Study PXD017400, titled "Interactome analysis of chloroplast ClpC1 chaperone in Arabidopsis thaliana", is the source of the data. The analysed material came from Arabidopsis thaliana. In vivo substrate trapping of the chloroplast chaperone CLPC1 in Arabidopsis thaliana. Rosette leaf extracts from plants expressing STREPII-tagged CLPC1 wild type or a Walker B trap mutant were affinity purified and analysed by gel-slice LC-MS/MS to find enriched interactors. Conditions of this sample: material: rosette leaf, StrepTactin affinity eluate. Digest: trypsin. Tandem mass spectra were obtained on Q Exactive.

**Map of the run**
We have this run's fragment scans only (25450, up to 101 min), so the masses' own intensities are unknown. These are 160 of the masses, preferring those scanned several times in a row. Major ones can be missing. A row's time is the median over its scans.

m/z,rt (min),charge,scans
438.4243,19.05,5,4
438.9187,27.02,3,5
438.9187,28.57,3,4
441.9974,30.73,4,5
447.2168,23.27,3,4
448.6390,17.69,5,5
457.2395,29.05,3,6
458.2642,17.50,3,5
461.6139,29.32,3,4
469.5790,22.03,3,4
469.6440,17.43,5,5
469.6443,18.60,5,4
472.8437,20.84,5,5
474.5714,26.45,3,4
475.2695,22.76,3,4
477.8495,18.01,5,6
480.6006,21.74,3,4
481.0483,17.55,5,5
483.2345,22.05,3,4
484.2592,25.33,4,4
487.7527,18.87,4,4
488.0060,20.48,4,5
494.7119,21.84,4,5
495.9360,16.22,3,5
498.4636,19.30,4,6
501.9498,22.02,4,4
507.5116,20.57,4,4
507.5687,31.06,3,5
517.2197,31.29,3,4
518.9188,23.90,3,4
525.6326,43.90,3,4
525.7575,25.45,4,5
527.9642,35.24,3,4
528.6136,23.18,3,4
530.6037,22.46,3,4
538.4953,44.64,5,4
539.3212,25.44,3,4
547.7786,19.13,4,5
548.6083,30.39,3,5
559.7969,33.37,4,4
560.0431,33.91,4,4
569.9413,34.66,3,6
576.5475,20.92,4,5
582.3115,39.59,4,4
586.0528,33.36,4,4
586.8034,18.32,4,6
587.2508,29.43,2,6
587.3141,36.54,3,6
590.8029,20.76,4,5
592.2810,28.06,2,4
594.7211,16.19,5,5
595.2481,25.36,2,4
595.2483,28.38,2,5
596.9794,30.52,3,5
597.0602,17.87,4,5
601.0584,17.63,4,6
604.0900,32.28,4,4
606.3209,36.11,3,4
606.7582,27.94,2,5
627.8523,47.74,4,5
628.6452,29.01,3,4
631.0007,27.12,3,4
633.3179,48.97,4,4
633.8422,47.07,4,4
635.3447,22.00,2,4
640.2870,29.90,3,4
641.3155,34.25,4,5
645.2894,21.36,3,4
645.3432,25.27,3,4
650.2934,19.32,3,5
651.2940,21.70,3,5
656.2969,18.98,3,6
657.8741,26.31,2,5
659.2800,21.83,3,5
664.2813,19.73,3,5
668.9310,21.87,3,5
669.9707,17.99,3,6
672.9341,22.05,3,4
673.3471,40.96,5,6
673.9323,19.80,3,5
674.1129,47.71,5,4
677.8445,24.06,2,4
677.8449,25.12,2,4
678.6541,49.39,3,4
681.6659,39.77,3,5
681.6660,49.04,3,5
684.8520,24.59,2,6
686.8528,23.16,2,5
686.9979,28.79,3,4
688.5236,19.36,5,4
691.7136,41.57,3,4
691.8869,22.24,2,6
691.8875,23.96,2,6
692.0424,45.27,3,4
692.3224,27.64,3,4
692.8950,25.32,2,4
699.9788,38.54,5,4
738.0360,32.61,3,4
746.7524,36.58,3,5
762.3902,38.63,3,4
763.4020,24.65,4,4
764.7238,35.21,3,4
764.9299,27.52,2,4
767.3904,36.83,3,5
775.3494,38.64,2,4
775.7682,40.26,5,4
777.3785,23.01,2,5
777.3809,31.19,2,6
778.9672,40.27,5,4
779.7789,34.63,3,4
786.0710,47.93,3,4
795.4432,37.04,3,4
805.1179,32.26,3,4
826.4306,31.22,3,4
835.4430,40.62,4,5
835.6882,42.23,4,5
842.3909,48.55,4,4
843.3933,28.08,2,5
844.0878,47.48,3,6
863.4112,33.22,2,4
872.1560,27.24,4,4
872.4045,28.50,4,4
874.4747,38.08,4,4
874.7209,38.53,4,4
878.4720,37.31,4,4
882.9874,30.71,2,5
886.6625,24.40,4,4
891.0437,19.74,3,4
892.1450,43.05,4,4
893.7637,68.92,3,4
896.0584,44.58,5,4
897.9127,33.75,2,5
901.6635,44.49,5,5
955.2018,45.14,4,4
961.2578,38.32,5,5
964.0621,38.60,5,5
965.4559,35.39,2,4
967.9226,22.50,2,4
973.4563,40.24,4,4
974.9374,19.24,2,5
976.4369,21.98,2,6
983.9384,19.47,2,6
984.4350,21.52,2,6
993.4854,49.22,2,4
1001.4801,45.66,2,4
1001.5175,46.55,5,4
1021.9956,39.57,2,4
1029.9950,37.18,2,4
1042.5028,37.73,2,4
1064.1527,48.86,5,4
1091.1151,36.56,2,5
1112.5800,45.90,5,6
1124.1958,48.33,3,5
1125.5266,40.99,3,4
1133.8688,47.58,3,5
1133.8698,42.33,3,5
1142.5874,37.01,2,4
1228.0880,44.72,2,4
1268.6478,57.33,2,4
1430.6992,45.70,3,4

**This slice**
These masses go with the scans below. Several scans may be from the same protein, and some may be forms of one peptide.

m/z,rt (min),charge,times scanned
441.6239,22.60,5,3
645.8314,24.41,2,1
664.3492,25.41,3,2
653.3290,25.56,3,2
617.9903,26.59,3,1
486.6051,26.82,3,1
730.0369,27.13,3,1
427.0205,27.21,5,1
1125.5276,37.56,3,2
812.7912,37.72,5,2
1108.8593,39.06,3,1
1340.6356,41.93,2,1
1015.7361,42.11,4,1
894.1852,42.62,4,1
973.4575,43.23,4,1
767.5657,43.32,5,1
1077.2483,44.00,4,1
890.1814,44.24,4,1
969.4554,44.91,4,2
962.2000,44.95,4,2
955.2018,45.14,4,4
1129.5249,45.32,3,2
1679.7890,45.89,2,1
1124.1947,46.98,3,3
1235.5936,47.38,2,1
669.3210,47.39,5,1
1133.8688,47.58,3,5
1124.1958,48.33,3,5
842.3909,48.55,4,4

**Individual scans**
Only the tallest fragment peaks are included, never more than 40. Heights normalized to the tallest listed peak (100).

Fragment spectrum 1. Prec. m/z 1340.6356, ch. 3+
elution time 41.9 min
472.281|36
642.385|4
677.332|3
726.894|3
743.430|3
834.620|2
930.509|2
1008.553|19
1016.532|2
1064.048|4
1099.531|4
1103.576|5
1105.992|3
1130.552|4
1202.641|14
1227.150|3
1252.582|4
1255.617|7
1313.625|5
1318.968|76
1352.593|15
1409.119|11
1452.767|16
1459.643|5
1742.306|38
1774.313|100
Sequence: GKEM[Oxidation]SKAESETGEEGPMVTESDIQHIVSSWTGIPVEK as its M+1 isotope - very likely; alternatively GKEMSKAESETGEEGPM[Oxidation]VTESDIQHIVSSWTGIPVEK as its M+1 isotope - long shot
The peaks do not settle the modification site.
Source protein: Chaperone protein ClpC1, chloroplastic (CLPC1, Q9FI56)
Peak assignments for the leading candidate: 1774.313 is b(33)++, 1318.968 is p-CH4SO+++, 472.281 is y(4), 1452.767 is y(13), 1352.593 is b(25)++, 1202.641 is y(11), 1409.119 is b(26)++, 1255.617 is y(23)++, 1103.576 is y(10), 642.385 is y(6), 743.430 is y(7), 1105.992 is b(21)++, 677.332 is b(6), 726.894 is y(13)++, 1016.532 is y(9)

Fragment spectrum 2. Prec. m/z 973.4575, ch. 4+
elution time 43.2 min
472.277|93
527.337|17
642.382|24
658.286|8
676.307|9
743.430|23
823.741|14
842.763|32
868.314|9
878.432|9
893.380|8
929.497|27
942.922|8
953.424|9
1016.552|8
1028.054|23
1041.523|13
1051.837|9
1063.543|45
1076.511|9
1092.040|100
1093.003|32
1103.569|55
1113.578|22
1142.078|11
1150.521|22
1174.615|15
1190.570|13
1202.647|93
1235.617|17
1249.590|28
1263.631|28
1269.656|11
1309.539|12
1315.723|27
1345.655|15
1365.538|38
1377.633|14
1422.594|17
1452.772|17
Sequence: EMSKAESETGEEGPM[Oxidation]VTE[Carbamidomethyl]SDIQHIVSSWTGIPVEK - long shot; alternatively EMSKAESETGEEGPM[Oxidation]VTESD[Carbamidomethyl]IQHIVSSWTGIPVEK - long shot; alternatively EMSKAESETGEEGPM[Oxidation]VTESDIQH[Carbamidomethyl]IVSSWTGIPVEK - long shot
The peaks do not settle the modification site.
Source protein: Chaperone protein ClpC1, chloroplastic (CLPC1, Q9FI56), if the peptide is right
Peak assignments for the leading candidate: 1092.040 is y(19)++, 472.277 is y(4), 1202.647 is y(11), 1103.569 is y(10), 1365.538 is b(13), 842.763 is y(22)+++, 1263.631 is y(22)++, 1315.723 is y(12), 929.497 is y(8), 642.382 is y(6), 743.430 is y(7), 1452.772 is y(13), 1041.523 is y(18)++, 676.307 is b(6), 658.286 is b(6)-H2O, 1016.552 is y(9)

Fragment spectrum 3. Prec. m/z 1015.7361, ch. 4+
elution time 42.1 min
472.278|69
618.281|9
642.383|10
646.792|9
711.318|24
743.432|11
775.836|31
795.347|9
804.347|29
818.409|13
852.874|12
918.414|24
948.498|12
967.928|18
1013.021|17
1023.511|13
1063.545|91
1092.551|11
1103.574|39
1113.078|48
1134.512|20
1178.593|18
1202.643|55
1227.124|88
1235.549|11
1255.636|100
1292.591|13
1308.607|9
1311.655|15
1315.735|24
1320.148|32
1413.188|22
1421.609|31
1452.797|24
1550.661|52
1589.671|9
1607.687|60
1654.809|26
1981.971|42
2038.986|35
Sequence: GKEMSK[Carbamidomethyl]AESETGEEGPMVTESDIQHIVSSWTGIPVEK - long shot; alternatively GK[Carbamidomethyl]EMSKAESETGEEGPMVTESDIQHIVSSWTGIPVEK - long shot; alternatively GKE[Carbamidomethyl]MSKAESETGEEGPMVTESDIQHIVSSWTGIPVEK - long shot; alternatively GKEMSKAESE[Carbamidomethyl]TGEEGPMVTESDIQHIVSSWTGIPVEK - long shot
The peaks do not settle the modification site.
Source protein: Chaperone protein ClpC1, chloroplastic (CLPC1, Q9FI56), if the peptide is right
Peak assignments for the leading candidate: 1255.636 is y(23)++, 1063.545 is y(19)++, 1227.124 is y(22)++, 472.278 is y(4), 1607.687 is b(15), 1202.643 is y(11), 1550.661 is b(14), 1113.078 is y(20)++, 1103.574 is y(10), 1320.148 is y(24)++, 775.836 is b(14)++, 804.347 is b(15)++, 1315.735 is y(12), 711.318 is b(13)++, 1452.797 is y(13), 1413.188 is y(26)++, 1134.512 is b(10), 1178.593 is y(21)++, 967.928 is b(18)++, 1013.021 is y(18)++, 1292.591 is b(12), 852.874 is b(16)++, 948.498 is y(17)++, 1235.549 is b(11), 743.432 is y(7), 642.383 is y(6), 646.792 is b(12)++, 795.347 is b(15)-H2O++, 1589.671 is b(15)-H2O, 618.281 is b(11)++

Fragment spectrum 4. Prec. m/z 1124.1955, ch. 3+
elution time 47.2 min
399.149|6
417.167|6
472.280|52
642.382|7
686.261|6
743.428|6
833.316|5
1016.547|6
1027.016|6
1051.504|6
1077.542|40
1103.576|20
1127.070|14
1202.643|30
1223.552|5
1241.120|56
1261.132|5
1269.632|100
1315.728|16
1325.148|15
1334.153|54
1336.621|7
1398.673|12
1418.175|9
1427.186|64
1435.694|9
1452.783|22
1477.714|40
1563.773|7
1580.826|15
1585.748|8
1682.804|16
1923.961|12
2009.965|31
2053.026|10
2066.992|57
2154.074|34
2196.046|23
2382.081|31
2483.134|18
Sequence: AESETGEEGPMVTES[Formyl]DIQHIVSSWTGIPVEK - very likely
Source protein: Chaperone protein ClpC1, chloroplastic (CLPC1, Q9FI56)
Peak assignments: 1269.632 is y(23)++, 1427.186 is y(26)++, 1241.120 is y(22)++, 1334.153 is y(24)++, 472.280 is y(4), 1077.542 is y(19)++, 1477.714 is y(27)++, 2154.074 is y(19), 1202.643 is y(11), 1452.783 is y(13), 1103.576 is y(10), 1315.728 is y(12), 1325.148 is y(24)-H2O++, 1127.070 is y(20)++, 1398.673 is y(25)++, 2053.026 is y(18), 1418.175 is y(26)-H2O++, 1585.748 is y(29)++, 642.382 is y(6), 399.149 is b(4)-H2O, 1027.016 is y(18)++, 743.428 is y(7), 686.261 is b(7)-H2O, 1016.547 is y(9), 833.316 is b(8)

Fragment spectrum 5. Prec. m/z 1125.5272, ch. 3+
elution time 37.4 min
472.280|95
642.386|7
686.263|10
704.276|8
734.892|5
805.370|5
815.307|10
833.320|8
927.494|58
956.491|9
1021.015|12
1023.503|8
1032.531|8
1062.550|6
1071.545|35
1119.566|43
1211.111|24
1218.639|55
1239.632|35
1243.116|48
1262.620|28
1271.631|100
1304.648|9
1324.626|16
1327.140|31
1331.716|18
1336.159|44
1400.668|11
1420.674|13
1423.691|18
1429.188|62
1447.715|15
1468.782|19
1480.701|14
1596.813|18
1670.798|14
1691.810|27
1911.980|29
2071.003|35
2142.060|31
Compared with scan 4, this peptide measures about 4.00 Da heavier. Recurring here: that scan's b(8), y(4) and y(6). Shifted by that mass, divided by the ion's charge: scan 4's y(22)++ to 1243.116, y(23)++ to 1271.631, y(24)++ to 1336.159, y(25)++ to 1400.668, y(26)++ to 1429.188.
Sequence: AESETGEEGPM[Oxidation]VTESDIQHIVSSW[Oxidation]TGIPVEK - likely
Source protein: Chaperone protein ClpC1, chloroplastic (CLPC1, Q9FI56), if the peptide is right
Peak assignments: 1271.631 is y(23)++, 472.280 is y(4), 1429.188 is y(26)++, 927.494 is y(8)-H2O, 1218.639 is y(11), 1243.116 is y(22)++, 1336.159 is y(24)++, 1119.566 is y(10), 1239.632 is y(23)-CH4SO++, 1071.545 is y(19)++, 1327.140 is y(24)-H2O++, 2142.060 is y(19), 1911.980 is y(17), 1262.620 is y(23)-H2O++, 1211.111 is y(22)-CH4SO++, 1468.782 is y(13), 1331.716 is y(12), 1596.813 is y(14), 1420.674 is y(26)-NH3++, 1021.015 is y(18)++, 1400.668 is y(25)++, 815.307 is b(8)-H2O, 686.263 is b(7)-H2O, 956.491 is y(17)++, 704.276 is b(7), 833.320 is b(8), 1032.531 is y(9), 642.386 is y(6), 1062.550 is y(19)-H2O++, 734.892 is y(13)++

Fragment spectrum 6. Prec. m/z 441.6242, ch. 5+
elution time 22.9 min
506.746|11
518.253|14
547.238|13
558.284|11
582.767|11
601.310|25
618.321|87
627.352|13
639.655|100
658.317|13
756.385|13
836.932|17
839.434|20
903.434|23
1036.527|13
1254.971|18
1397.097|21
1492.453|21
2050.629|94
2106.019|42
Sequence: VSTDESDRLLK[Carbamidomethyl]M[Oxidation]EETLHK - long shot
Source protein: Chaperone protein ClpC1, chloroplastic (CLPC1, Q9FI56), if the peptide is right
Peak assignments: 639.655 is y(15)+++, 601.310 is y(9)++, 903.434 is y(7), 836.932 is y(13)++, 627.352 is y(5), 756.385 is y(6), 558.284 is y(13)+++

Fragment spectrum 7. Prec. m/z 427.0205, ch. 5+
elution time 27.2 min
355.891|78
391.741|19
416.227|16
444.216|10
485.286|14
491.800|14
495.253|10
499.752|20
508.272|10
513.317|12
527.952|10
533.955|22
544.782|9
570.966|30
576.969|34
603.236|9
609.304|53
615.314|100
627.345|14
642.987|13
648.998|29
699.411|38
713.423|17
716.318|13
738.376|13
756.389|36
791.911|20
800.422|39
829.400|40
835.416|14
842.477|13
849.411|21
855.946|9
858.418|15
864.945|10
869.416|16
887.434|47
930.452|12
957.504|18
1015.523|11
Sequence: VSTDESDRLLKMEETLHK - near certain
Source protein: Chaperone protein ClpC1, chloroplastic (CLPC1, Q9FI56)
Peak assignments: 615.314 is y(15)+++, 887.434 is y(7), 800.422 is y(13)++, 699.411 is y(11)++, 756.389 is y(6), 576.969 is y(14)+++, 648.998 is y(16)+++, 533.955 is y(13)+++, 499.752 is y(8)-NH3++, 791.911 is y(13)-NH3++, 869.416 is y(7)-H2O, 627.345 is y(5), 738.376 is y(6)-H2O, 1015.523 is y(8), 864.945 is y(14)++, 444.216 is y(7)++, 508.272 is y(8)++, 855.946 is y(14)-H2O++

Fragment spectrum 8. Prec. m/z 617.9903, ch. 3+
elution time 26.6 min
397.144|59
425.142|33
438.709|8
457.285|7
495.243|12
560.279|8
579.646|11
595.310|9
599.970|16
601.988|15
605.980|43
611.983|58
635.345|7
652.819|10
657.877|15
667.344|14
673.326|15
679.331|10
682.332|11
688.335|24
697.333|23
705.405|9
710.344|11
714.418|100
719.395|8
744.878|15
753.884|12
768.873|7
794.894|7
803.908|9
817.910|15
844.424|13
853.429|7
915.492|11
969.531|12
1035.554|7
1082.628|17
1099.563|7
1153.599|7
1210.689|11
Sequence: DREIELRAEVSAIQAK plus an aluminium ion in place of three protons (+23.958 Da), site not determined - toss-up
Source protein: Chaperone protein ClpC1, chloroplastic (CLPC1, Q9FI56), if the peptide is right
Peak assignments: 714.418 is y(13)++, 397.144 is a(3), 611.983 is p-H2O+++, 425.142 is b(3), 688.335 is b(12)-H2O++, 697.333 is b(12)++, 744.878 is b(13)-H2O++, 657.877 is y(12)++, 817.910 is b(14)++, 844.424 is b(15)-H2O++, 495.243 is b(8)-H2O++, 753.884 is b(13)++, 652.819 is b(11)-H2O++, 705.405 is y(13)-H2O++, 853.429 is b(15)++

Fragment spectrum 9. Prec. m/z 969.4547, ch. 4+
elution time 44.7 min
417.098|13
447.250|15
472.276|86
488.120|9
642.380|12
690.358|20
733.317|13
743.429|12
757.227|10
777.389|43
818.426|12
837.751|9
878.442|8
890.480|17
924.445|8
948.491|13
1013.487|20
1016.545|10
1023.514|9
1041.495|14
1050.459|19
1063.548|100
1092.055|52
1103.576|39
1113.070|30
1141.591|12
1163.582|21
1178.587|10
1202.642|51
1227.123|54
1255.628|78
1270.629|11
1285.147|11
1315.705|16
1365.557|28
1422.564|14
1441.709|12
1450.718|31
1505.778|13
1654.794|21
Sequence: EMSK[Carbamidomethyl]AESETGEEGPMVTESDIQHIVSSWTGIPVEK - long shot; alternatively [Carbamidomethyl]-EMSKAESETGEEGPMVTESDIQHIVSSWTGIPVEK - long shot; alternatively E[Carbamidomethyl]MSKAESETGEEGPMVTESDIQHIVSSWTGIPVEK - long shot; alternatively EMSKAE[Carbamidomethyl]SETGEEGPMVTESDIQHIVSSWTGIPVEK - long shot
The peaks do not settle the modification site.
Source protein: Chaperone protein ClpC1, chloroplastic (CLPC1, Q9FI56), if the peptide is right
Peak assignments for the leading candidate: 1063.548 is y(19)++, 472.276 is y(4), 1255.628 is y(23)++, 1227.123 is y(22)++, 1202.642 is y(11), 1103.576 is y(10), 1113.070 is y(20)++, 1365.557 is b(12), 1050.459 is b(9), 1315.705 is y(12), 1422.564 is b(13), 948.491 is y(17)++, 733.317 is b(6), 818.426 is y(22)+++, 743.429 is y(7), 642.380 is y(6), 1178.587 is y(21)++, 1016.545 is y(9)

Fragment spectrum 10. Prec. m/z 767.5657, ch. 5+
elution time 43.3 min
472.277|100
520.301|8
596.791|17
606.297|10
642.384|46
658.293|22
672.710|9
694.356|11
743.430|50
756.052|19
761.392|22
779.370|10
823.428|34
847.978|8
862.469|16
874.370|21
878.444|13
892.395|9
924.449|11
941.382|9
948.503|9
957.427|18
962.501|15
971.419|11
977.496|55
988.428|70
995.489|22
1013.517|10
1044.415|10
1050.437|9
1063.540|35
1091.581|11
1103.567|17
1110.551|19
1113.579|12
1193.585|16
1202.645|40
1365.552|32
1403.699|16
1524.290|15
Compared with scan 4, this peptide measures about 463.23 Da heavier. The peaks in common include scan 4's y(4), y(6), y(7), y(10) and y(11).
Sequence: EMSKAESETGEEGPM[Oxidation]VTESDIQHIVSSWTGIPVEK - very likely
Source protein: Chaperone protein ClpC1, chloroplastic (CLPC1, Q9FI56)
Peak assignments: 472.277 is y(4), 743.430 is y(7), 642.384 is y(6), 1202.645 is y(11), 1063.540 is y(19)++, 1365.552 is b(13), 658.293 is b(6)-H2O, 874.370 is b(8)-H2O, 1103.567 is y(10), 1050.437 is b(10), 948.503 is y(17)++

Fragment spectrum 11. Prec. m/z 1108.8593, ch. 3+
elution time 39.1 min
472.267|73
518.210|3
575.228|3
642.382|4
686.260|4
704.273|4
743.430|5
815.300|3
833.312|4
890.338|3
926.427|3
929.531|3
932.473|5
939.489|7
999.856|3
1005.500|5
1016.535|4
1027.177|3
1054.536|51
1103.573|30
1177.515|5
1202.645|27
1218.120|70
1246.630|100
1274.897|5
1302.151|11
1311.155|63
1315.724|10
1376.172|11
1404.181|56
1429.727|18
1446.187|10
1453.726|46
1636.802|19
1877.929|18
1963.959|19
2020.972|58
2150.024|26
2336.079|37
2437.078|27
Sequence: AESETGEEGPMVTESD[Dehydrated]IQHIVSSWTGIPVEK - long shot; alternatively AESETGEEGPMVTES[Dehydrated]DIQHIVSSWTGIPVEK - long shot
The peaks do not settle the modification site.
Source protein: Chaperone protein ClpC1, chloroplastic (CLPC1, Q9FI56), if the peptide is right
Peak assignments for the leading candidate: 1246.630 is y(23)++, 1218.120 is y(22)++, 1311.155 is y(24)++, 1404.181 is y(26)++, 1054.536 is y(19)++, 1103.573 is y(10), 1202.645 is y(11), 1302.151 is y(24)-H2O++, 1446.187 is y(27)-NH3++, 1315.724 is y(12), 939.489 is y(17)++, 743.430 is y(7), 1016.535 is y(9), 642.382 is y(6), 704.273 is b(7), 833.312 is b(8), 686.260 is b(7)-H2O, 815.300 is b(8)-H2O, 518.210 is b(5), 575.228 is b(6), 890.338 is b(9)

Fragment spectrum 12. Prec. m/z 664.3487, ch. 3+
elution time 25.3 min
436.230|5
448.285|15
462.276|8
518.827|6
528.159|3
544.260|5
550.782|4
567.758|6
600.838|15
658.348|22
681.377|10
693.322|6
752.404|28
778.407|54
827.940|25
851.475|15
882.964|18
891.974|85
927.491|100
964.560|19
Sequence: HAQVPEEARELEK[Carbamidomethyl]ELR - long shot; alternatively HAQVPEEARE[Carbamidomethyl]LEKELR - long shot; alternatively HAQVPEEARELE[Carbamidomethyl]KELR - long shot; alternatively HAQVPEEARELEKE[Carbamidomethyl]LR - long shot
The peaks do not settle the modification site.
Source protein: Chaperone protein ClpC1, chloroplastic (CLPC1, Q9FI56), if the peptide is right
Peak assignments for the leading candidate: 927.491 is y(15)++, 891.974 is y(14)++, 778.407 is y(12)++, 827.940 is y(13)++, 658.348 is p-H2O+++, 882.964 is y(14)-H2O++, 600.838 is y(9)++, 436.230 is b(4)

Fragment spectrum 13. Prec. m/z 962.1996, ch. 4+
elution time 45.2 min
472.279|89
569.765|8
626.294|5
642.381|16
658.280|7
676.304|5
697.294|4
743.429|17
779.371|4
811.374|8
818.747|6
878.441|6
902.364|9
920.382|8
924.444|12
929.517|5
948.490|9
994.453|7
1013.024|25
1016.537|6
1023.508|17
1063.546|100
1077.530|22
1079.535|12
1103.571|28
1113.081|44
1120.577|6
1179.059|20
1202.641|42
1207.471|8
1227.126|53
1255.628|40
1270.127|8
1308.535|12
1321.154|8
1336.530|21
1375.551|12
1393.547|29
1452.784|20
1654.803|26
Relative to scan 4, the neutral mass is about 475.20 Da heavier. The peaks in common include that scan's y(4), y(6), y(7), y(9), y(10), y(11) and y(13).
Sequence: EMSKAES[Formyl]ETGEEGPMVTESDIQHIVSSWTGIPVEK - likely; alternatively EMSKAESET[Formyl]GEEGPMVTESDIQHIVSSWTGIPVEK - long shot; alternatively EMS[Formyl]KAESETGEEGPMVTESDIQHIVSSWTGIPVEK - long shot
The peaks do not settle the modification site.
Source protein: Chaperone protein ClpC1, chloroplastic (CLPC1, Q9FI56)
Peak assignments for the leading candidate: 1063.546 is y(19)++, 472.279 is y(4), 1227.126 is y(22)++, 1113.081 is y(20)++, 1202.641 is y(11), 1255.628 is y(23)++, 1393.547 is b(13), 1103.571 is y(10), 1013.024 is y(18)++, 1336.530 is b(12), 1452.784 is y(13), 743.429 is y(7), 642.381 is y(6), 1375.551 is b(13)-H2O, 1308.535 is a(12), 948.490 is y(17)++, 902.364 is b(8)-H2O, 920.382 is b(8), 1207.471 is b(11), 658.280 is b(6)-H2O, 1016.537 is y(9), 929.517 is y(8), 676.304 is b(6)

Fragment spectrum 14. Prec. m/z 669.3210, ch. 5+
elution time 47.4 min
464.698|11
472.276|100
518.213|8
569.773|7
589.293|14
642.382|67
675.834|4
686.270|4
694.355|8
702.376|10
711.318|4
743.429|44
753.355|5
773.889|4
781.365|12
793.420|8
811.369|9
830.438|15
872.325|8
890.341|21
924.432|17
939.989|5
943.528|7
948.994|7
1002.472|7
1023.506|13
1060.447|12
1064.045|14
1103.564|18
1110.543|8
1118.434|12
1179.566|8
Compared with scan 4, this peptide measures about 28.00 Da lighter. Shared peaks include scan 4's y(4), y(6), y(7) and y(10).
Sequence: AESETGEEGPMVTESDIQHIVSSWTGIPVEK - toss-up
Source protein: Chaperone protein ClpC1, chloroplastic (CLPC1, Q9FI56), if the peptide is right
Peak assignments: 472.276 is y(4), 642.382 is y(6), 743.429 is y(7), 890.341 is b(9), 1103.564 is y(10), 1118.434 is b(11), 872.325 is b(9)-H2O, 518.213 is b(5), 939.989 is y(17)-NH3++, 686.270 is b(7)-H2O

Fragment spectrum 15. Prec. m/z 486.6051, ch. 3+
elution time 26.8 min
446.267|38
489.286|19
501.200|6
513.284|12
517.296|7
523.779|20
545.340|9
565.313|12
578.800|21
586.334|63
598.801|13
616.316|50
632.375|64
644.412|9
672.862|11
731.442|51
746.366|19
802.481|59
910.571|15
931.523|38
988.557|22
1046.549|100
Sequence: IIGQDEAVK[Carboxymethyl]AISR - likely
Source protein: Chaperone protein ClpC1, chloroplastic (CLPC1, Q9FI56), if the peptide is right
Peak assignments: 1046.549 is y(9), 632.375 is y(5), 802.481 is y(7), 731.442 is y(6), 616.316 is y(11)++, 931.523 is y(8), 578.800 is y(10)-H2O++, 523.779 is y(9)++, 672.862 is y(12)++

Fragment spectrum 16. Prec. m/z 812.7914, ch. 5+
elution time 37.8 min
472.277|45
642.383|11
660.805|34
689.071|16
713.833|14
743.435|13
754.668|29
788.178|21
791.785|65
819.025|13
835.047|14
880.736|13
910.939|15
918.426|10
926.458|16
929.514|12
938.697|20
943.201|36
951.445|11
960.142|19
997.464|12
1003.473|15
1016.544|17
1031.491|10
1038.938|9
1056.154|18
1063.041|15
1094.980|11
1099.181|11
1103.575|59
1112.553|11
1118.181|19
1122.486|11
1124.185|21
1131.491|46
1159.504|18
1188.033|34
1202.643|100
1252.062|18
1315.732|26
Sequence: none found

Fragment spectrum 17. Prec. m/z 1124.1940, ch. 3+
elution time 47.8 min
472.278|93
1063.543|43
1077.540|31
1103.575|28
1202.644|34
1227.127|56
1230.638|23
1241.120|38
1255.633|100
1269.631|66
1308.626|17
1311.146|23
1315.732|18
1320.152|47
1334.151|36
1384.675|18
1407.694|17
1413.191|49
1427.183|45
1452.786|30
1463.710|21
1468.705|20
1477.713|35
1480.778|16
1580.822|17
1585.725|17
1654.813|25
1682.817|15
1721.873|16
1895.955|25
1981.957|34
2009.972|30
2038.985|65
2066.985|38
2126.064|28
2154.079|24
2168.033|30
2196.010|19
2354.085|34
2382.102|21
Sequence: AES[Formyl]ETGEEGPMVTESDIQHIVSSWTGIPVEK - long shot; alternatively AESET[Formyl]GEEGPMVTESDIQHIVSSWTGIPVEK - long shot; alternatively AESETGEEGPMVTES[Formyl]DIQHIVSSWTGIPVEK - long shot; alternatively [Formyl]-AESETGEEGPMVTESDIQHIVSSWTGIPVEK - long shot
The peaks do not settle the modification site.
Source protein: Chaperone protein ClpC1, chloroplastic (CLPC1, Q9FI56), if the peptide is right
Peak assignments for the leading candidate: 1255.633 is y(23)++, 472.278 is y(4), 1227.127 is y(22)++, 1413.191 is y(26)++, 1320.152 is y(24)++, 1063.543 is y(19)++, 1202.644 is y(11), 1452.786 is y(13), 2126.064 is y(19), 1103.575 is y(10), 1311.146 is y(24)-H2O++, 1463.710 is y(27)++, 1384.675 is y(25)++, 1315.732 is y(12), 1580.822 is y(14), 1585.725 is y(29)++

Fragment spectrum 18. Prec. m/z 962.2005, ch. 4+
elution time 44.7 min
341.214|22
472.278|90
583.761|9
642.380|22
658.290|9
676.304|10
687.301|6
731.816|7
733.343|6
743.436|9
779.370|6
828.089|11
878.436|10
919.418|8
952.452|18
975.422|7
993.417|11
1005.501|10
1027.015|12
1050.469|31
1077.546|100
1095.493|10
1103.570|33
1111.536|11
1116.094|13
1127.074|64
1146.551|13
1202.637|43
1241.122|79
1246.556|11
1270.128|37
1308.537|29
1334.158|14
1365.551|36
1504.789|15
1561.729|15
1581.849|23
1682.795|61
Sequence: EMSKAESETGEEGPMVTES[Formyl]DIQHIVSSWTGIPVEK - long shot
Source protein: Chaperone protein ClpC1, chloroplastic (CLPC1, Q9FI56), if the peptide is right
Peak assignments: 1077.546 is y(19)++, 472.278 is y(4), 1241.122 is y(22)++, 1127.074 is y(20)++, 1202.637 is y(11), 1365.551 is b(13), 1103.570 is y(10), 1308.537 is b(12), 642.380 is y(6), 1334.158 is y(24)++, 1027.015 is y(18)++, 993.417 is b(9), 676.304 is b(6), 658.290 is b(6)-H2O, 743.436 is y(7), 975.422 is b(9)-H2O, 731.816 is b(14)++

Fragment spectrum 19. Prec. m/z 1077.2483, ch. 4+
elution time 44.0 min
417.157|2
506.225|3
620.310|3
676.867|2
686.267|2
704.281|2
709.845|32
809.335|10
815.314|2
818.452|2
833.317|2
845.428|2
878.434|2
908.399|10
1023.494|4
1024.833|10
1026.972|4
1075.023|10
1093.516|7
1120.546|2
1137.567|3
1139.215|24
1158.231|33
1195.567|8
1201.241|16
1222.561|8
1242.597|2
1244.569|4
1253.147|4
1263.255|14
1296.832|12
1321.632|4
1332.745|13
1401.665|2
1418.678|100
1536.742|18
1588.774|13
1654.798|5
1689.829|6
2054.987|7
Sequence: AESETGEEGPM[Oxidation]VTESDIQHIVSSWTGIPVEK[Carboxymethyl]VSTDESDR - long shot
Source protein: Chaperone protein ClpC1, chloroplastic (CLPC1, Q9FI56), if the peptide is right
Peak assignments: 809.335 is y(7), 908.399 is y(8), 1195.567 is b(33)+++, 1244.569 is y(33)+++, 506.225 is y(4), 704.281 is b(7), 686.267 is b(7)-H2O, 815.314 is b(8)-H2O, 833.317 is b(8), 1401.665 is y(12)-H2O, 417.157 is b(4)

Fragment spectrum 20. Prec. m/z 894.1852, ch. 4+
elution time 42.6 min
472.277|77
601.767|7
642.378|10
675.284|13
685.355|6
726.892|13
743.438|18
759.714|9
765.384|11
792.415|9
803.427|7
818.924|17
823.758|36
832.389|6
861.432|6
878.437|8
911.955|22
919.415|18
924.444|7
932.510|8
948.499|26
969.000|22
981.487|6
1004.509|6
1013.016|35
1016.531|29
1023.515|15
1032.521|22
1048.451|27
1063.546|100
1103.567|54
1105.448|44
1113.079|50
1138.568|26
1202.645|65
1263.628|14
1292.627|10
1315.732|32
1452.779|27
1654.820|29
Against scan 10, this peptide measures about 260.08 Da lighter. Recurring here: scan 10's y(4), y(6), y(7), y(10), y(11), y(17)++ and y(19)++. Shifted by that mass: that scan's b(13) to 1105.448 (b(11) here).
Sequence: SKAESETGEEGPM[Oxidation]VTESDIQHIVSSWTGIPVEK - very likely
Source protein: Chaperone protein ClpC1, chloroplastic (CLPC1, Q9FI56)
Peak assignments: 1063.546 is y(19)++, 472.277 is y(4), 1202.645 is y(11), 1103.567 is y(10), 1113.079 is y(20)++, 1105.448 is b(11), 823.758 is y(22)+++, 1013.016 is y(18)++, 1315.732 is y(12), 1016.531 is y(9), 1048.451 is b(10), 1452.779 is y(13), 948.499 is y(17)++, 743.438 is y(7), 919.415 is b(9), 1263.628 is y(23)++, 726.892 is y(13)++, 675.284 is b(13)++, 642.378 is y(6), 601.767 is b(12)++, 1004.509 is y(18)-NH3++, 981.487 is y(27)+++

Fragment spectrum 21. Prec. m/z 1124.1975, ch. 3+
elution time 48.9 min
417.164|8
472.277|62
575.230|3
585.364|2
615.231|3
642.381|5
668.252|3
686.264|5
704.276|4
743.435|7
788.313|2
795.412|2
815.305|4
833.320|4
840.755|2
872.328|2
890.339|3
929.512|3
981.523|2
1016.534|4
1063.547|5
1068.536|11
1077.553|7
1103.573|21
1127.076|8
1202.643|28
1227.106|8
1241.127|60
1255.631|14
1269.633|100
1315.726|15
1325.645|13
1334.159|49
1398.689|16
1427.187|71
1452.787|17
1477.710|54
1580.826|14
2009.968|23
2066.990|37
Sequence: AESETGEEGPMVTES[Formyl]DIQHIVSSWTGIPVEK - toss-up; alternatively AESETGEEGPMVT[Formyl]ESDIQHIVSSWTGIPVEK - toss-up
The peaks do not settle the modification site.
Source protein: Chaperone protein ClpC1, chloroplastic (CLPC1, Q9FI56)
Peak assignments for the leading candidate: 1269.633 is y(23)++, 1427.187 is y(26)++, 472.277 is y(4), 1241.127 is y(22)++, 1477.710 is y(27)++, 1334.159 is y(24)++, 1202.643 is y(11), 1103.573 is y(10), 1452.787 is y(13), 1398.689 is y(25)++, 1315.726 is y(12), 1580.826 is y(14), 1325.645 is y(24)-NH3++, 1068.536 is y(19)-H2O++, 1127.076 is y(20)++, 417.164 is b(4), 1077.553 is y(19)++, 743.435 is y(7), 642.381 is y(6), 686.264 is b(7)-H2O, 1016.534 is y(9), 833.320 is b(8), 704.276 is b(7), 815.305 is b(8)-H2O, 929.512 is y(8), 575.230 is b(6), 890.339 is b(9), 585.364 is y(5), 872.328 is b(9)-H2O

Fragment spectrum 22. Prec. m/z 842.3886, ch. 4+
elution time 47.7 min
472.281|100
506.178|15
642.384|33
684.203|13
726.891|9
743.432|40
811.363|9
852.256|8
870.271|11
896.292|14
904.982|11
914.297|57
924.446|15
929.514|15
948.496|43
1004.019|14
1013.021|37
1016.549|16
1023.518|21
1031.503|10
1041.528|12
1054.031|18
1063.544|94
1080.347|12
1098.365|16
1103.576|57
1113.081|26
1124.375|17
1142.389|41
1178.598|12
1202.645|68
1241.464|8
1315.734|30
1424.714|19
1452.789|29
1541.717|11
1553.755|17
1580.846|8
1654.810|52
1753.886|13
Compared with scan 4, this peptide measures about 4.04 Da lighter. The peaks in common include scan 4's y(4), y(6), y(7), y(9), y(10), y(11), y(12) and y(13).
Sequence: AESETGEEGPMVTESDIQHIVSSWTGIPVEK and an aluminium ion in place of three protons (+23.958 Da), position not fixed by the fragments - very likely
Source protein: Chaperone protein ClpC1, chloroplastic (CLPC1, Q9FI56)
Peak assignments: 472.281 is y(4), 1063.544 is y(19)++, 1202.645 is y(11), 1103.576 is y(10), 914.297 is b(9), 948.496 is y(17)++, 1142.389 is b(11), 743.432 is y(7), 1013.021 is y(18)++, 642.384 is y(6), 1315.734 is y(12), 1452.789 is y(13), 1113.081 is y(20)++, 1124.375 is b(11)-H2O, 1016.549 is y(9), 929.514 is y(8), 1004.019 is y(18)-H2O++, 896.292 is b(9)-H2O, 1178.598 is y(21)++, 904.982 is y(16)++, 726.891 is y(13)++, 1241.464 is b(12), 1580.846 is y(14)

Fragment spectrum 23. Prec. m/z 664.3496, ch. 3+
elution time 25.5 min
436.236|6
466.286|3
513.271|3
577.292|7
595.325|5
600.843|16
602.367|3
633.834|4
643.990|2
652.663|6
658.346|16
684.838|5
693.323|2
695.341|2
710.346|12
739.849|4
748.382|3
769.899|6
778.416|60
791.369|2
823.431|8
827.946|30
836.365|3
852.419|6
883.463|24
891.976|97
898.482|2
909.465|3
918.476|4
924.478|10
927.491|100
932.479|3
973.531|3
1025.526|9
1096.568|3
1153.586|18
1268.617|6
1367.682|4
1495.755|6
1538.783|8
Sequence: HAQVPEEARELEK[Carbamidomethyl]ELR - toss-up; alternatively HAQVPEEARELEKE[Carbamidomethyl]LR - long shot
The peaks do not settle the modification site.
Source protein: Chaperone protein ClpC1, chloroplastic (CLPC1, Q9FI56), if the peptide is right
Peak assignments for the leading candidate: 927.491 is y(15)++, 891.976 is y(14)++, 778.416 is y(12)++, 827.946 is y(13)++, 883.463 is y(14)-NH3++, 600.843 is y(9)++, 658.346 is p-H2O+++, 1538.783 is y(12)-NH3, 769.899 is y(12)-NH3++, 436.236 is b(4), 852.419 is b(14)++, 918.476 is y(15)-H2O++, 602.367 is y(4), 973.531 is y(7), 791.369 is b(7), 695.341 is b(12)++

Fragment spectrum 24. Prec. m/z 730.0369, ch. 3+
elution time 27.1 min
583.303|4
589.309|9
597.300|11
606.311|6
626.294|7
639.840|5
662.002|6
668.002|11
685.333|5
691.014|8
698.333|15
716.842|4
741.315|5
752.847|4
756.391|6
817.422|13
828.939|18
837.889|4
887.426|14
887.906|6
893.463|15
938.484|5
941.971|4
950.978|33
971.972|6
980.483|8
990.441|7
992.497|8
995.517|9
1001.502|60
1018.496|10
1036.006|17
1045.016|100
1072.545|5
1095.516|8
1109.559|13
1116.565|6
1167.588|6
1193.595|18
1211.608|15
Sequence: VSTDESDRLLK[Carbamidomethyl]MEETLHK - toss-up
Source protein: Chaperone protein ClpC1, chloroplastic (CLPC1, Q9FI56), if the peptide is right
Peak assignments: 1045.016 is y(17)++, 1001.502 is y(16)++, 950.978 is y(15)++, 828.939 is y(13)++, 1036.006 is y(17)-H2O++, 893.463 is y(14)++, 887.426 is y(7), 668.002 is y(16)+++, 992.497 is y(16)-H2O++, 756.391 is y(6), 887.906 is b(15)-NH3++, 1116.565 is b(10), 1072.545 is y(8), 941.971 is y(15)-H2O++

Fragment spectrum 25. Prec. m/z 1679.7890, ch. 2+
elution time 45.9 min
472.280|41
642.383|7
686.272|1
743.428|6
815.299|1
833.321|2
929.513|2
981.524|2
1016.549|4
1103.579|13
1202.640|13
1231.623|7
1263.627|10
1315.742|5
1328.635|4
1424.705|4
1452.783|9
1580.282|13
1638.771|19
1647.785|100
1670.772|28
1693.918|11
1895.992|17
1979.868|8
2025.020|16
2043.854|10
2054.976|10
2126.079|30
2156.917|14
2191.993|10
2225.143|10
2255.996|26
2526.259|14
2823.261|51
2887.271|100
Compared with scan 20, the neutral mass is about 215.15 Da lighter. Recurring here: that scan's y(6), y(7), y(9), y(10), y(11), y(12), y(13) and y(23)++. Moved by the same mass: scan 20's b(10) to 833.321 (b(8) here).
Sequence: AESETGEEGPM[Oxidation]VTESDIQHIVSSWTGIPVEK - near certain
Source protein: Chaperone protein ClpC1, chloroplastic (CLPC1, Q9FI56)
Peak assignments: 2887.271 is b(27), 1647.785 is p-CH4SO++, 472.280 is y(4), 2126.079 is y(19), 1670.772 is p-H2O++, 2255.996 is b(21), 1895.992 is y(17), 2025.020 is y(18), 2526.259 is y(23), 2156.917 is b(20), 1202.640 is y(11), 1103.579 is y(10), 1693.918 is y(15), 1263.627 is y(23)++, 2191.993 is b(21)-CH4SO, 2225.143 is y(20), 2043.854 is b(19), 1452.783 is y(13), 642.383 is y(6), 743.428 is y(7), 1315.742 is y(12), 1016.549 is y(9), 833.321 is b(8), 929.513 is y(8), 815.299 is b(8)-H2O, 686.272 is b(7)-H2O

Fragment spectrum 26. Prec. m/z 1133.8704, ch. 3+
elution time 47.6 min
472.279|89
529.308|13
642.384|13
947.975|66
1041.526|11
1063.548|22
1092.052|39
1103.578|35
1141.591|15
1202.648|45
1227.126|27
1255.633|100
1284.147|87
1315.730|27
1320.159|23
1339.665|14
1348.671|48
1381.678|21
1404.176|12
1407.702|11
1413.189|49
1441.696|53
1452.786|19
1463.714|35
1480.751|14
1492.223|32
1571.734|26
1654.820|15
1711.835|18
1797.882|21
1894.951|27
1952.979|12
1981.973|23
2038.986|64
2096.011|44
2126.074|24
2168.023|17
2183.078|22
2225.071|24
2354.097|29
Sequence: AESETGEEGPMVTE[Carbamidomethyl]SDIQHIVSSWTGIPVEK - toss-up; alternatively AESETGEEGPMVTESD[Carbamidomethyl]IQHIVSSWTGIPVEK - long shot
The peaks do not settle the modification site.
Source protein: Chaperone protein ClpC1, chloroplastic (CLPC1, Q9FI56), if the peptide is right
Peak assignments for the leading candidate: 1255.633 is y(22)++, 472.279 is y(4), 1284.147 is y(23)++, 1441.696 is y(26)++, 1413.189 is y(25)++, 1348.671 is y(24)++, 1202.648 is y(11), 1092.052 is y(19)++, 1103.578 is y(10), 1492.223 is y(27)++, 1315.730 is y(12), 2183.078 is y(19), 1452.786 is y(13), 1141.591 is y(20)++, 1339.665 is y(24)-H2O++, 642.384 is y(6), 1404.176 is y(25)-H2O++, 1041.526 is y(18)++

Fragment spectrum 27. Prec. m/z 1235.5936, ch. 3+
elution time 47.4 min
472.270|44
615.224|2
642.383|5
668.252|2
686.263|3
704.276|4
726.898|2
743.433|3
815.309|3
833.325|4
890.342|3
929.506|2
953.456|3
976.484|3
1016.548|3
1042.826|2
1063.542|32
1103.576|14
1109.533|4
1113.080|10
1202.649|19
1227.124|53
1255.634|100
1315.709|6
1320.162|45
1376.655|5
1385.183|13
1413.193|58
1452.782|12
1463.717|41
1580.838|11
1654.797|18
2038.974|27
Compared with scan 10, the neutral mass is about 129.03 Da lighter. Shared peaks include that scan's y(6), y(7), y(10), y(11) and y(19)++.
Sequence: M[Oxidation]SKAESETGEEGPMVTESDIQHIVSSWTGIPVEK - very likely
Source protein: Chaperone protein ClpC1, chloroplastic (CLPC1, Q9FI56)
Peak assignments: 1255.634 is y(23)++, 1413.193 is y(26)++, 1227.124 is y(22)++, 1320.162 is y(24)++, 1463.717 is y(27)++, 1063.542 is y(19)++, 1202.649 is y(11), 1103.576 is y(10), 1452.782 is y(13), 1580.838 is y(14), 1113.080 is y(20)++, 1315.709 is y(12), 642.383 is y(6), 743.433 is y(7), 1016.548 is y(9), 929.506 is y(8), 726.898 is y(13)++

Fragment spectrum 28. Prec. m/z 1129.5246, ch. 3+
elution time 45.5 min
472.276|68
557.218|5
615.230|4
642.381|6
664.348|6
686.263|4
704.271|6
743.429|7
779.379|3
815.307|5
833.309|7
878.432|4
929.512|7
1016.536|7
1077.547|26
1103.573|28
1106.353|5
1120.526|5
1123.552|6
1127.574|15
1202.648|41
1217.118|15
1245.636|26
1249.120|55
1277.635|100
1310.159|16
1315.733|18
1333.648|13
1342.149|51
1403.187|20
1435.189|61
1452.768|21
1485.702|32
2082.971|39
Sequence: AESETGEEGPM[Oxidation]VTES[Formyl]DIQHIVSSWTGIPVEK - toss-up; alternatively AESETGEEGPM[Oxidation]VT[Formyl]ESDIQHIVSSWTGIPVEK - toss-up
The peaks do not settle the modification site.
Source protein: Chaperone protein ClpC1, chloroplastic (CLPC1, Q9FI56)
Peak assignments for the leading candidate: 1277.635 is y(23)++, 472.276 is y(4), 1435.189 is y(26)++, 1249.120 is y(22)++, 1342.149 is y(24)++, 1202.648 is y(11), 1485.702 is y(27)++, 1103.573 is y(10), 1077.547 is y(19)++, 1245.636 is y(23)-CH4SO++, 1452.768 is y(13), 1403.187 is y(26)-CH4SO++, 1315.733 is y(12), 1217.118 is y(22)-CH4SO++, 1333.648 is y(24)-NH3++, 929.512 is y(8), 1016.536 is y(9), 833.309 is b(8), 743.429 is y(7), 704.271 is b(7), 642.381 is y(6), 557.218 is b(6)-H2O, 815.307 is b(8)-H2O, 686.263 is b(7)-H2O

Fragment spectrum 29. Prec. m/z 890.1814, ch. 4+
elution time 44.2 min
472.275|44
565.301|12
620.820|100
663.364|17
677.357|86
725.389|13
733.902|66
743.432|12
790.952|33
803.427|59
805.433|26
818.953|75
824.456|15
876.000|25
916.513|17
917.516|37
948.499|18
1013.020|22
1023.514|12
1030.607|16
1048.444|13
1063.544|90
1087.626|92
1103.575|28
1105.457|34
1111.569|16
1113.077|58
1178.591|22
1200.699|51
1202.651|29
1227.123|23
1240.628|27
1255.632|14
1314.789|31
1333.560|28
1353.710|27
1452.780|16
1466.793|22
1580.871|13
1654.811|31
Relative to scan 20, this peptide measures about 16.02 Da lighter. Shared peaks include scan 20's y(7), y(10), y(11), y(13), y(17)++, y(18)++, y(19)++ and y(20)++. Moved by the same mass, divided by the ion's charge: that scan's y(23)++ to 1255.632.
Sequence: SKAESETGEEGPMVTESDIQHIVSSWTGIPVEK - very likely
Source protein: Chaperone protein ClpC1, chloroplastic (CLPC1, Q9FI56)
Peak assignments: 1063.544 is y(19)++, 1113.077 is y(20)++, 472.275 is y(4), 1105.457 is b(11), 1202.651 is y(11), 1333.560 is b(13), 1103.575 is y(10), 1227.123 is y(22)++, 1013.020 is y(18)++, 1178.591 is y(21)++, 948.499 is y(17)++, 1452.780 is y(13), 1255.632 is y(23)++, 1048.444 is b(10), 743.432 is y(7)

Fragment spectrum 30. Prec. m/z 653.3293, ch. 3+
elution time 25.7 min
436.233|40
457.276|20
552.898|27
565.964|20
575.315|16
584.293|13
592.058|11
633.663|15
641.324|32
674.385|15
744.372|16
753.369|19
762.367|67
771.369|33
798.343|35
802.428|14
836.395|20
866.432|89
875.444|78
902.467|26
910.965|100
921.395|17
Sequence: HAQVPEEARELEKELR with an aluminium ion in place of three protons (+23.958 Da) (unlocalised) - toss-up
Source protein: Chaperone protein ClpC1, chloroplastic (CLPC1, Q9FI56), if the peptide is right
Peak assignments: 910.965 is y(15)++, 866.432 is y(14)-H2O++, 875.444 is y(14)++, 762.367 is b(13)-H2O++, 436.233 is b(4), 771.369 is b(13)++, 753.369 is y(12)-NH3++, 674.385 is y(5)

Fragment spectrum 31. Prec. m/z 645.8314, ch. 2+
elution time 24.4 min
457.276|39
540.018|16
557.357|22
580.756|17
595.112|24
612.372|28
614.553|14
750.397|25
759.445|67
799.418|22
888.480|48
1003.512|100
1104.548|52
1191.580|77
Sequence: VSTDES[Formyl]DRLLK - toss-up; alternatively VSTDESDRLLK[Formyl] - long shot
The peaks do not settle the modification site.
Source protein: Chaperone protein ClpC1, chloroplastic (CLPC1, Q9FI56)
Peak assignments for the leading candidate: 1003.512 is y(8), 1191.580 is y(10), 759.445 is y(6), 1104.548 is y(9), 888.480 is y(7)

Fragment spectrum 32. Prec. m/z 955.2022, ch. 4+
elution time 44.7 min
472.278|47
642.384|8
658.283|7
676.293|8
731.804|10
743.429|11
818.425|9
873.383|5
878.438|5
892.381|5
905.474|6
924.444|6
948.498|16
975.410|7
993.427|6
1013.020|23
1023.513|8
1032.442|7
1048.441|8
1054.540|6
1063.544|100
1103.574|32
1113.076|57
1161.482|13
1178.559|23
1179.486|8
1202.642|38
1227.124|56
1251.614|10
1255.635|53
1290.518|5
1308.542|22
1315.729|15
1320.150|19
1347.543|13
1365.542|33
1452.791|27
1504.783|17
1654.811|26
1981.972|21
Compared with scan 10, this peptide measures about 16.01 Da lighter. Recurring here: that scan's b(13), y(4), y(6), y(7), y(10), y(11), y(17)++ and y(19)++.
Sequence: EMSKAESETGEEGPMVTESDIQHIVSSWTGIPVEK - near certain
Source protein: Chaperone protein ClpC1, chloroplastic (CLPC1, Q9FI56)
Peak assignments: 1063.544 is y(19)++, 1113.076 is y(20)++, 1227.124 is y(22)++, 1255.635 is y(23)++, 472.278 is y(4), 1202.642 is y(11), 1365.542 is b(13), 1103.574 is y(10), 1452.791 is y(13), 1013.020 is y(18)++, 1320.150 is y(24)++, 948.498 is y(17)++, 1315.729 is y(12), 1347.543 is b(13)-H2O, 1161.482 is b(11)-H2O, 743.429 is y(7), 731.804 is b(14)++, 818.425 is y(22)+++, 642.384 is y(6), 676.293 is b(6), 1179.486 is b(11), 658.283 is b(6)-H2O, 1032.442 is b(10)-H2O, 975.410 is b(9)-H2O, 993.427 is b(9), 1054.540 is y(19)-H2O++, 892.381 is b(8), 1290.518 is b(12)-H2O

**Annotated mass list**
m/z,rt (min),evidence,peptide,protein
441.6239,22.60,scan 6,VSTDESDRLLK[Carbamidomethyl]M[Oxidation]EETLHK (only a guess),"CLPC1, if the peptide is right"
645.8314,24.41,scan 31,VSTDES[Formyl]DRLLK (site uncertain),CLPC1
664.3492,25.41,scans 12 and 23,HAQVPEEARELEK[Carbamidomethyl]ELR (uncertain),"CLPC1, if the peptide is right"
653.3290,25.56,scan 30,HAQVPEEARELEKELR + an aluminium ion in place of three protons (+23.958 Da) (site open) (only a guess),"CLPC1, if the peptide is right"
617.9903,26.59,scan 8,"DREIELRAEVSAIQAK plus an aluminium ion in place of three protons (+23.958 Da), site not determined (only a guess)","CLPC1, if the peptide is right"
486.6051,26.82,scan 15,IIGQDEAVK[Carboxymethyl]AISR (uncertain),"CLPC1, if the peptide is right"
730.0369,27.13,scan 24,VSTDESDRLLK[Carbamidomethyl]MEETLHK (only a guess),"CLPC1, if the peptide is right"
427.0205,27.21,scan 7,VSTDESDRLLKMEETLHK,CLPC1
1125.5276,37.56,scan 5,AESETGEEGPM[Oxidation]VTESDIQHIVSSW[Oxidation]TGIPVEK (uncertain),"CLPC1, if the peptide is right"
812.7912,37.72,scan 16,unlabelled,-
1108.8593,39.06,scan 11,AESETGEEGPMVTESD[Dehydrated]IQHIVSSWTGIPVEK (only a guess),"CLPC1, if the peptide is right"
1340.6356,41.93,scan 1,GKEM[Oxidation]SKAESETGEEGPMVTESDIQHIVSSWTGIPVEK as its M+1 isotope (site uncertain),CLPC1
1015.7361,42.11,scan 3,GKEMSK[Carbamidomethyl]AESETGEEGPMVTESDIQHIVSSWTGIPVEK (only a guess),"CLPC1, if the peptide is right"
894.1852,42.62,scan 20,SKAESETGEEGPM[Oxidation]VTESDIQHIVSSWTGIPVEK,CLPC1
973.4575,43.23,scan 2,EMSKAESETGEEGPM[Oxidation]VTE[Carbamidomethyl]SDIQHIVSSWTGIPVEK (only a guess),"CLPC1, if the peptide is right"
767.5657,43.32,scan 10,EMSKAESETGEEGPM[Oxidation]VTESDIQHIVSSWTGIPVEK,CLPC1
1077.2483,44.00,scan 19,AESETGEEGPM[Oxidation]VTESDIQHIVSSWTGIPVEK[Carboxymethyl]VSTDESDR (only a guess),"CLPC1, if the peptide is right"
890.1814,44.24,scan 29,SKAESETGEEGPMVTESDIQHIVSSWTGIPVEK,CLPC1
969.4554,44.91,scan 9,EMSK[Carbamidomethyl]AESETGEEGPMVTESDIQHIVSSWTGIPVEK (only a guess),"CLPC1, if the peptide is right"
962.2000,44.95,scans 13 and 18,EMSKAES[Formyl]ETGEEGPMVTESDIQHIVSSWTGIPVEK (site uncertain),CLPC1
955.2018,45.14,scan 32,EMSKAESETGEEGPMVTESDIQHIVSSWTGIPVEK,CLPC1
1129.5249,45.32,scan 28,AESETGEEGPM[Oxidation]VTES[Formyl]DIQHIVSSWTGIPVEK (site uncertain),CLPC1
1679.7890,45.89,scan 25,AESETGEEGPM[Oxidation]VTESDIQHIVSSWTGIPVEK,CLPC1
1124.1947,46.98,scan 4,AESETGEEGPMVTES[Formyl]DIQHIVSSWTGIPVEK,CLPC1
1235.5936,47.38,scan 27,M[Oxidation]SKAESETGEEGPMVTESDIQHIVSSWTGIPVEK,CLPC1
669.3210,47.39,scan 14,AESETGEEGPMVTESDIQHIVSSWTGIPVEK (uncertain),"CLPC1, if the peptide is right"
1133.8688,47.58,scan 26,AESETGEEGPMVTE[Carbamidomethyl]SDIQHIVSSWTGIPVEK (only a guess),"CLPC1, if the peptide is right"
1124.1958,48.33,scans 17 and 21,AESETGEEGPMVTES[Formyl]DIQHIVSSWTGIPVEK (site uncertain),CLPC1
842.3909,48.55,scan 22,AESETGEEGPMVTESDIQHIVSSWTGIPVEK + an aluminium ion in place of three protons (+23.958 Da) (site open),CLPC1

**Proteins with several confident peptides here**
- Scans 1, 4, 7, 10, 13, 20, 21, 22, 25, 27, 28, 29, 31 and 32: 7 peptides of Chaperone protein ClpC1, chloroplastic (CLPC1, Q9FI56). These scans cover residues 554-608 of its 929 residues. Scans 2, 3, 5, 6, 8, 9, 11, 12, 14, 15, 17, 18, 19, 23, 24, 26 and 30 may belong here too.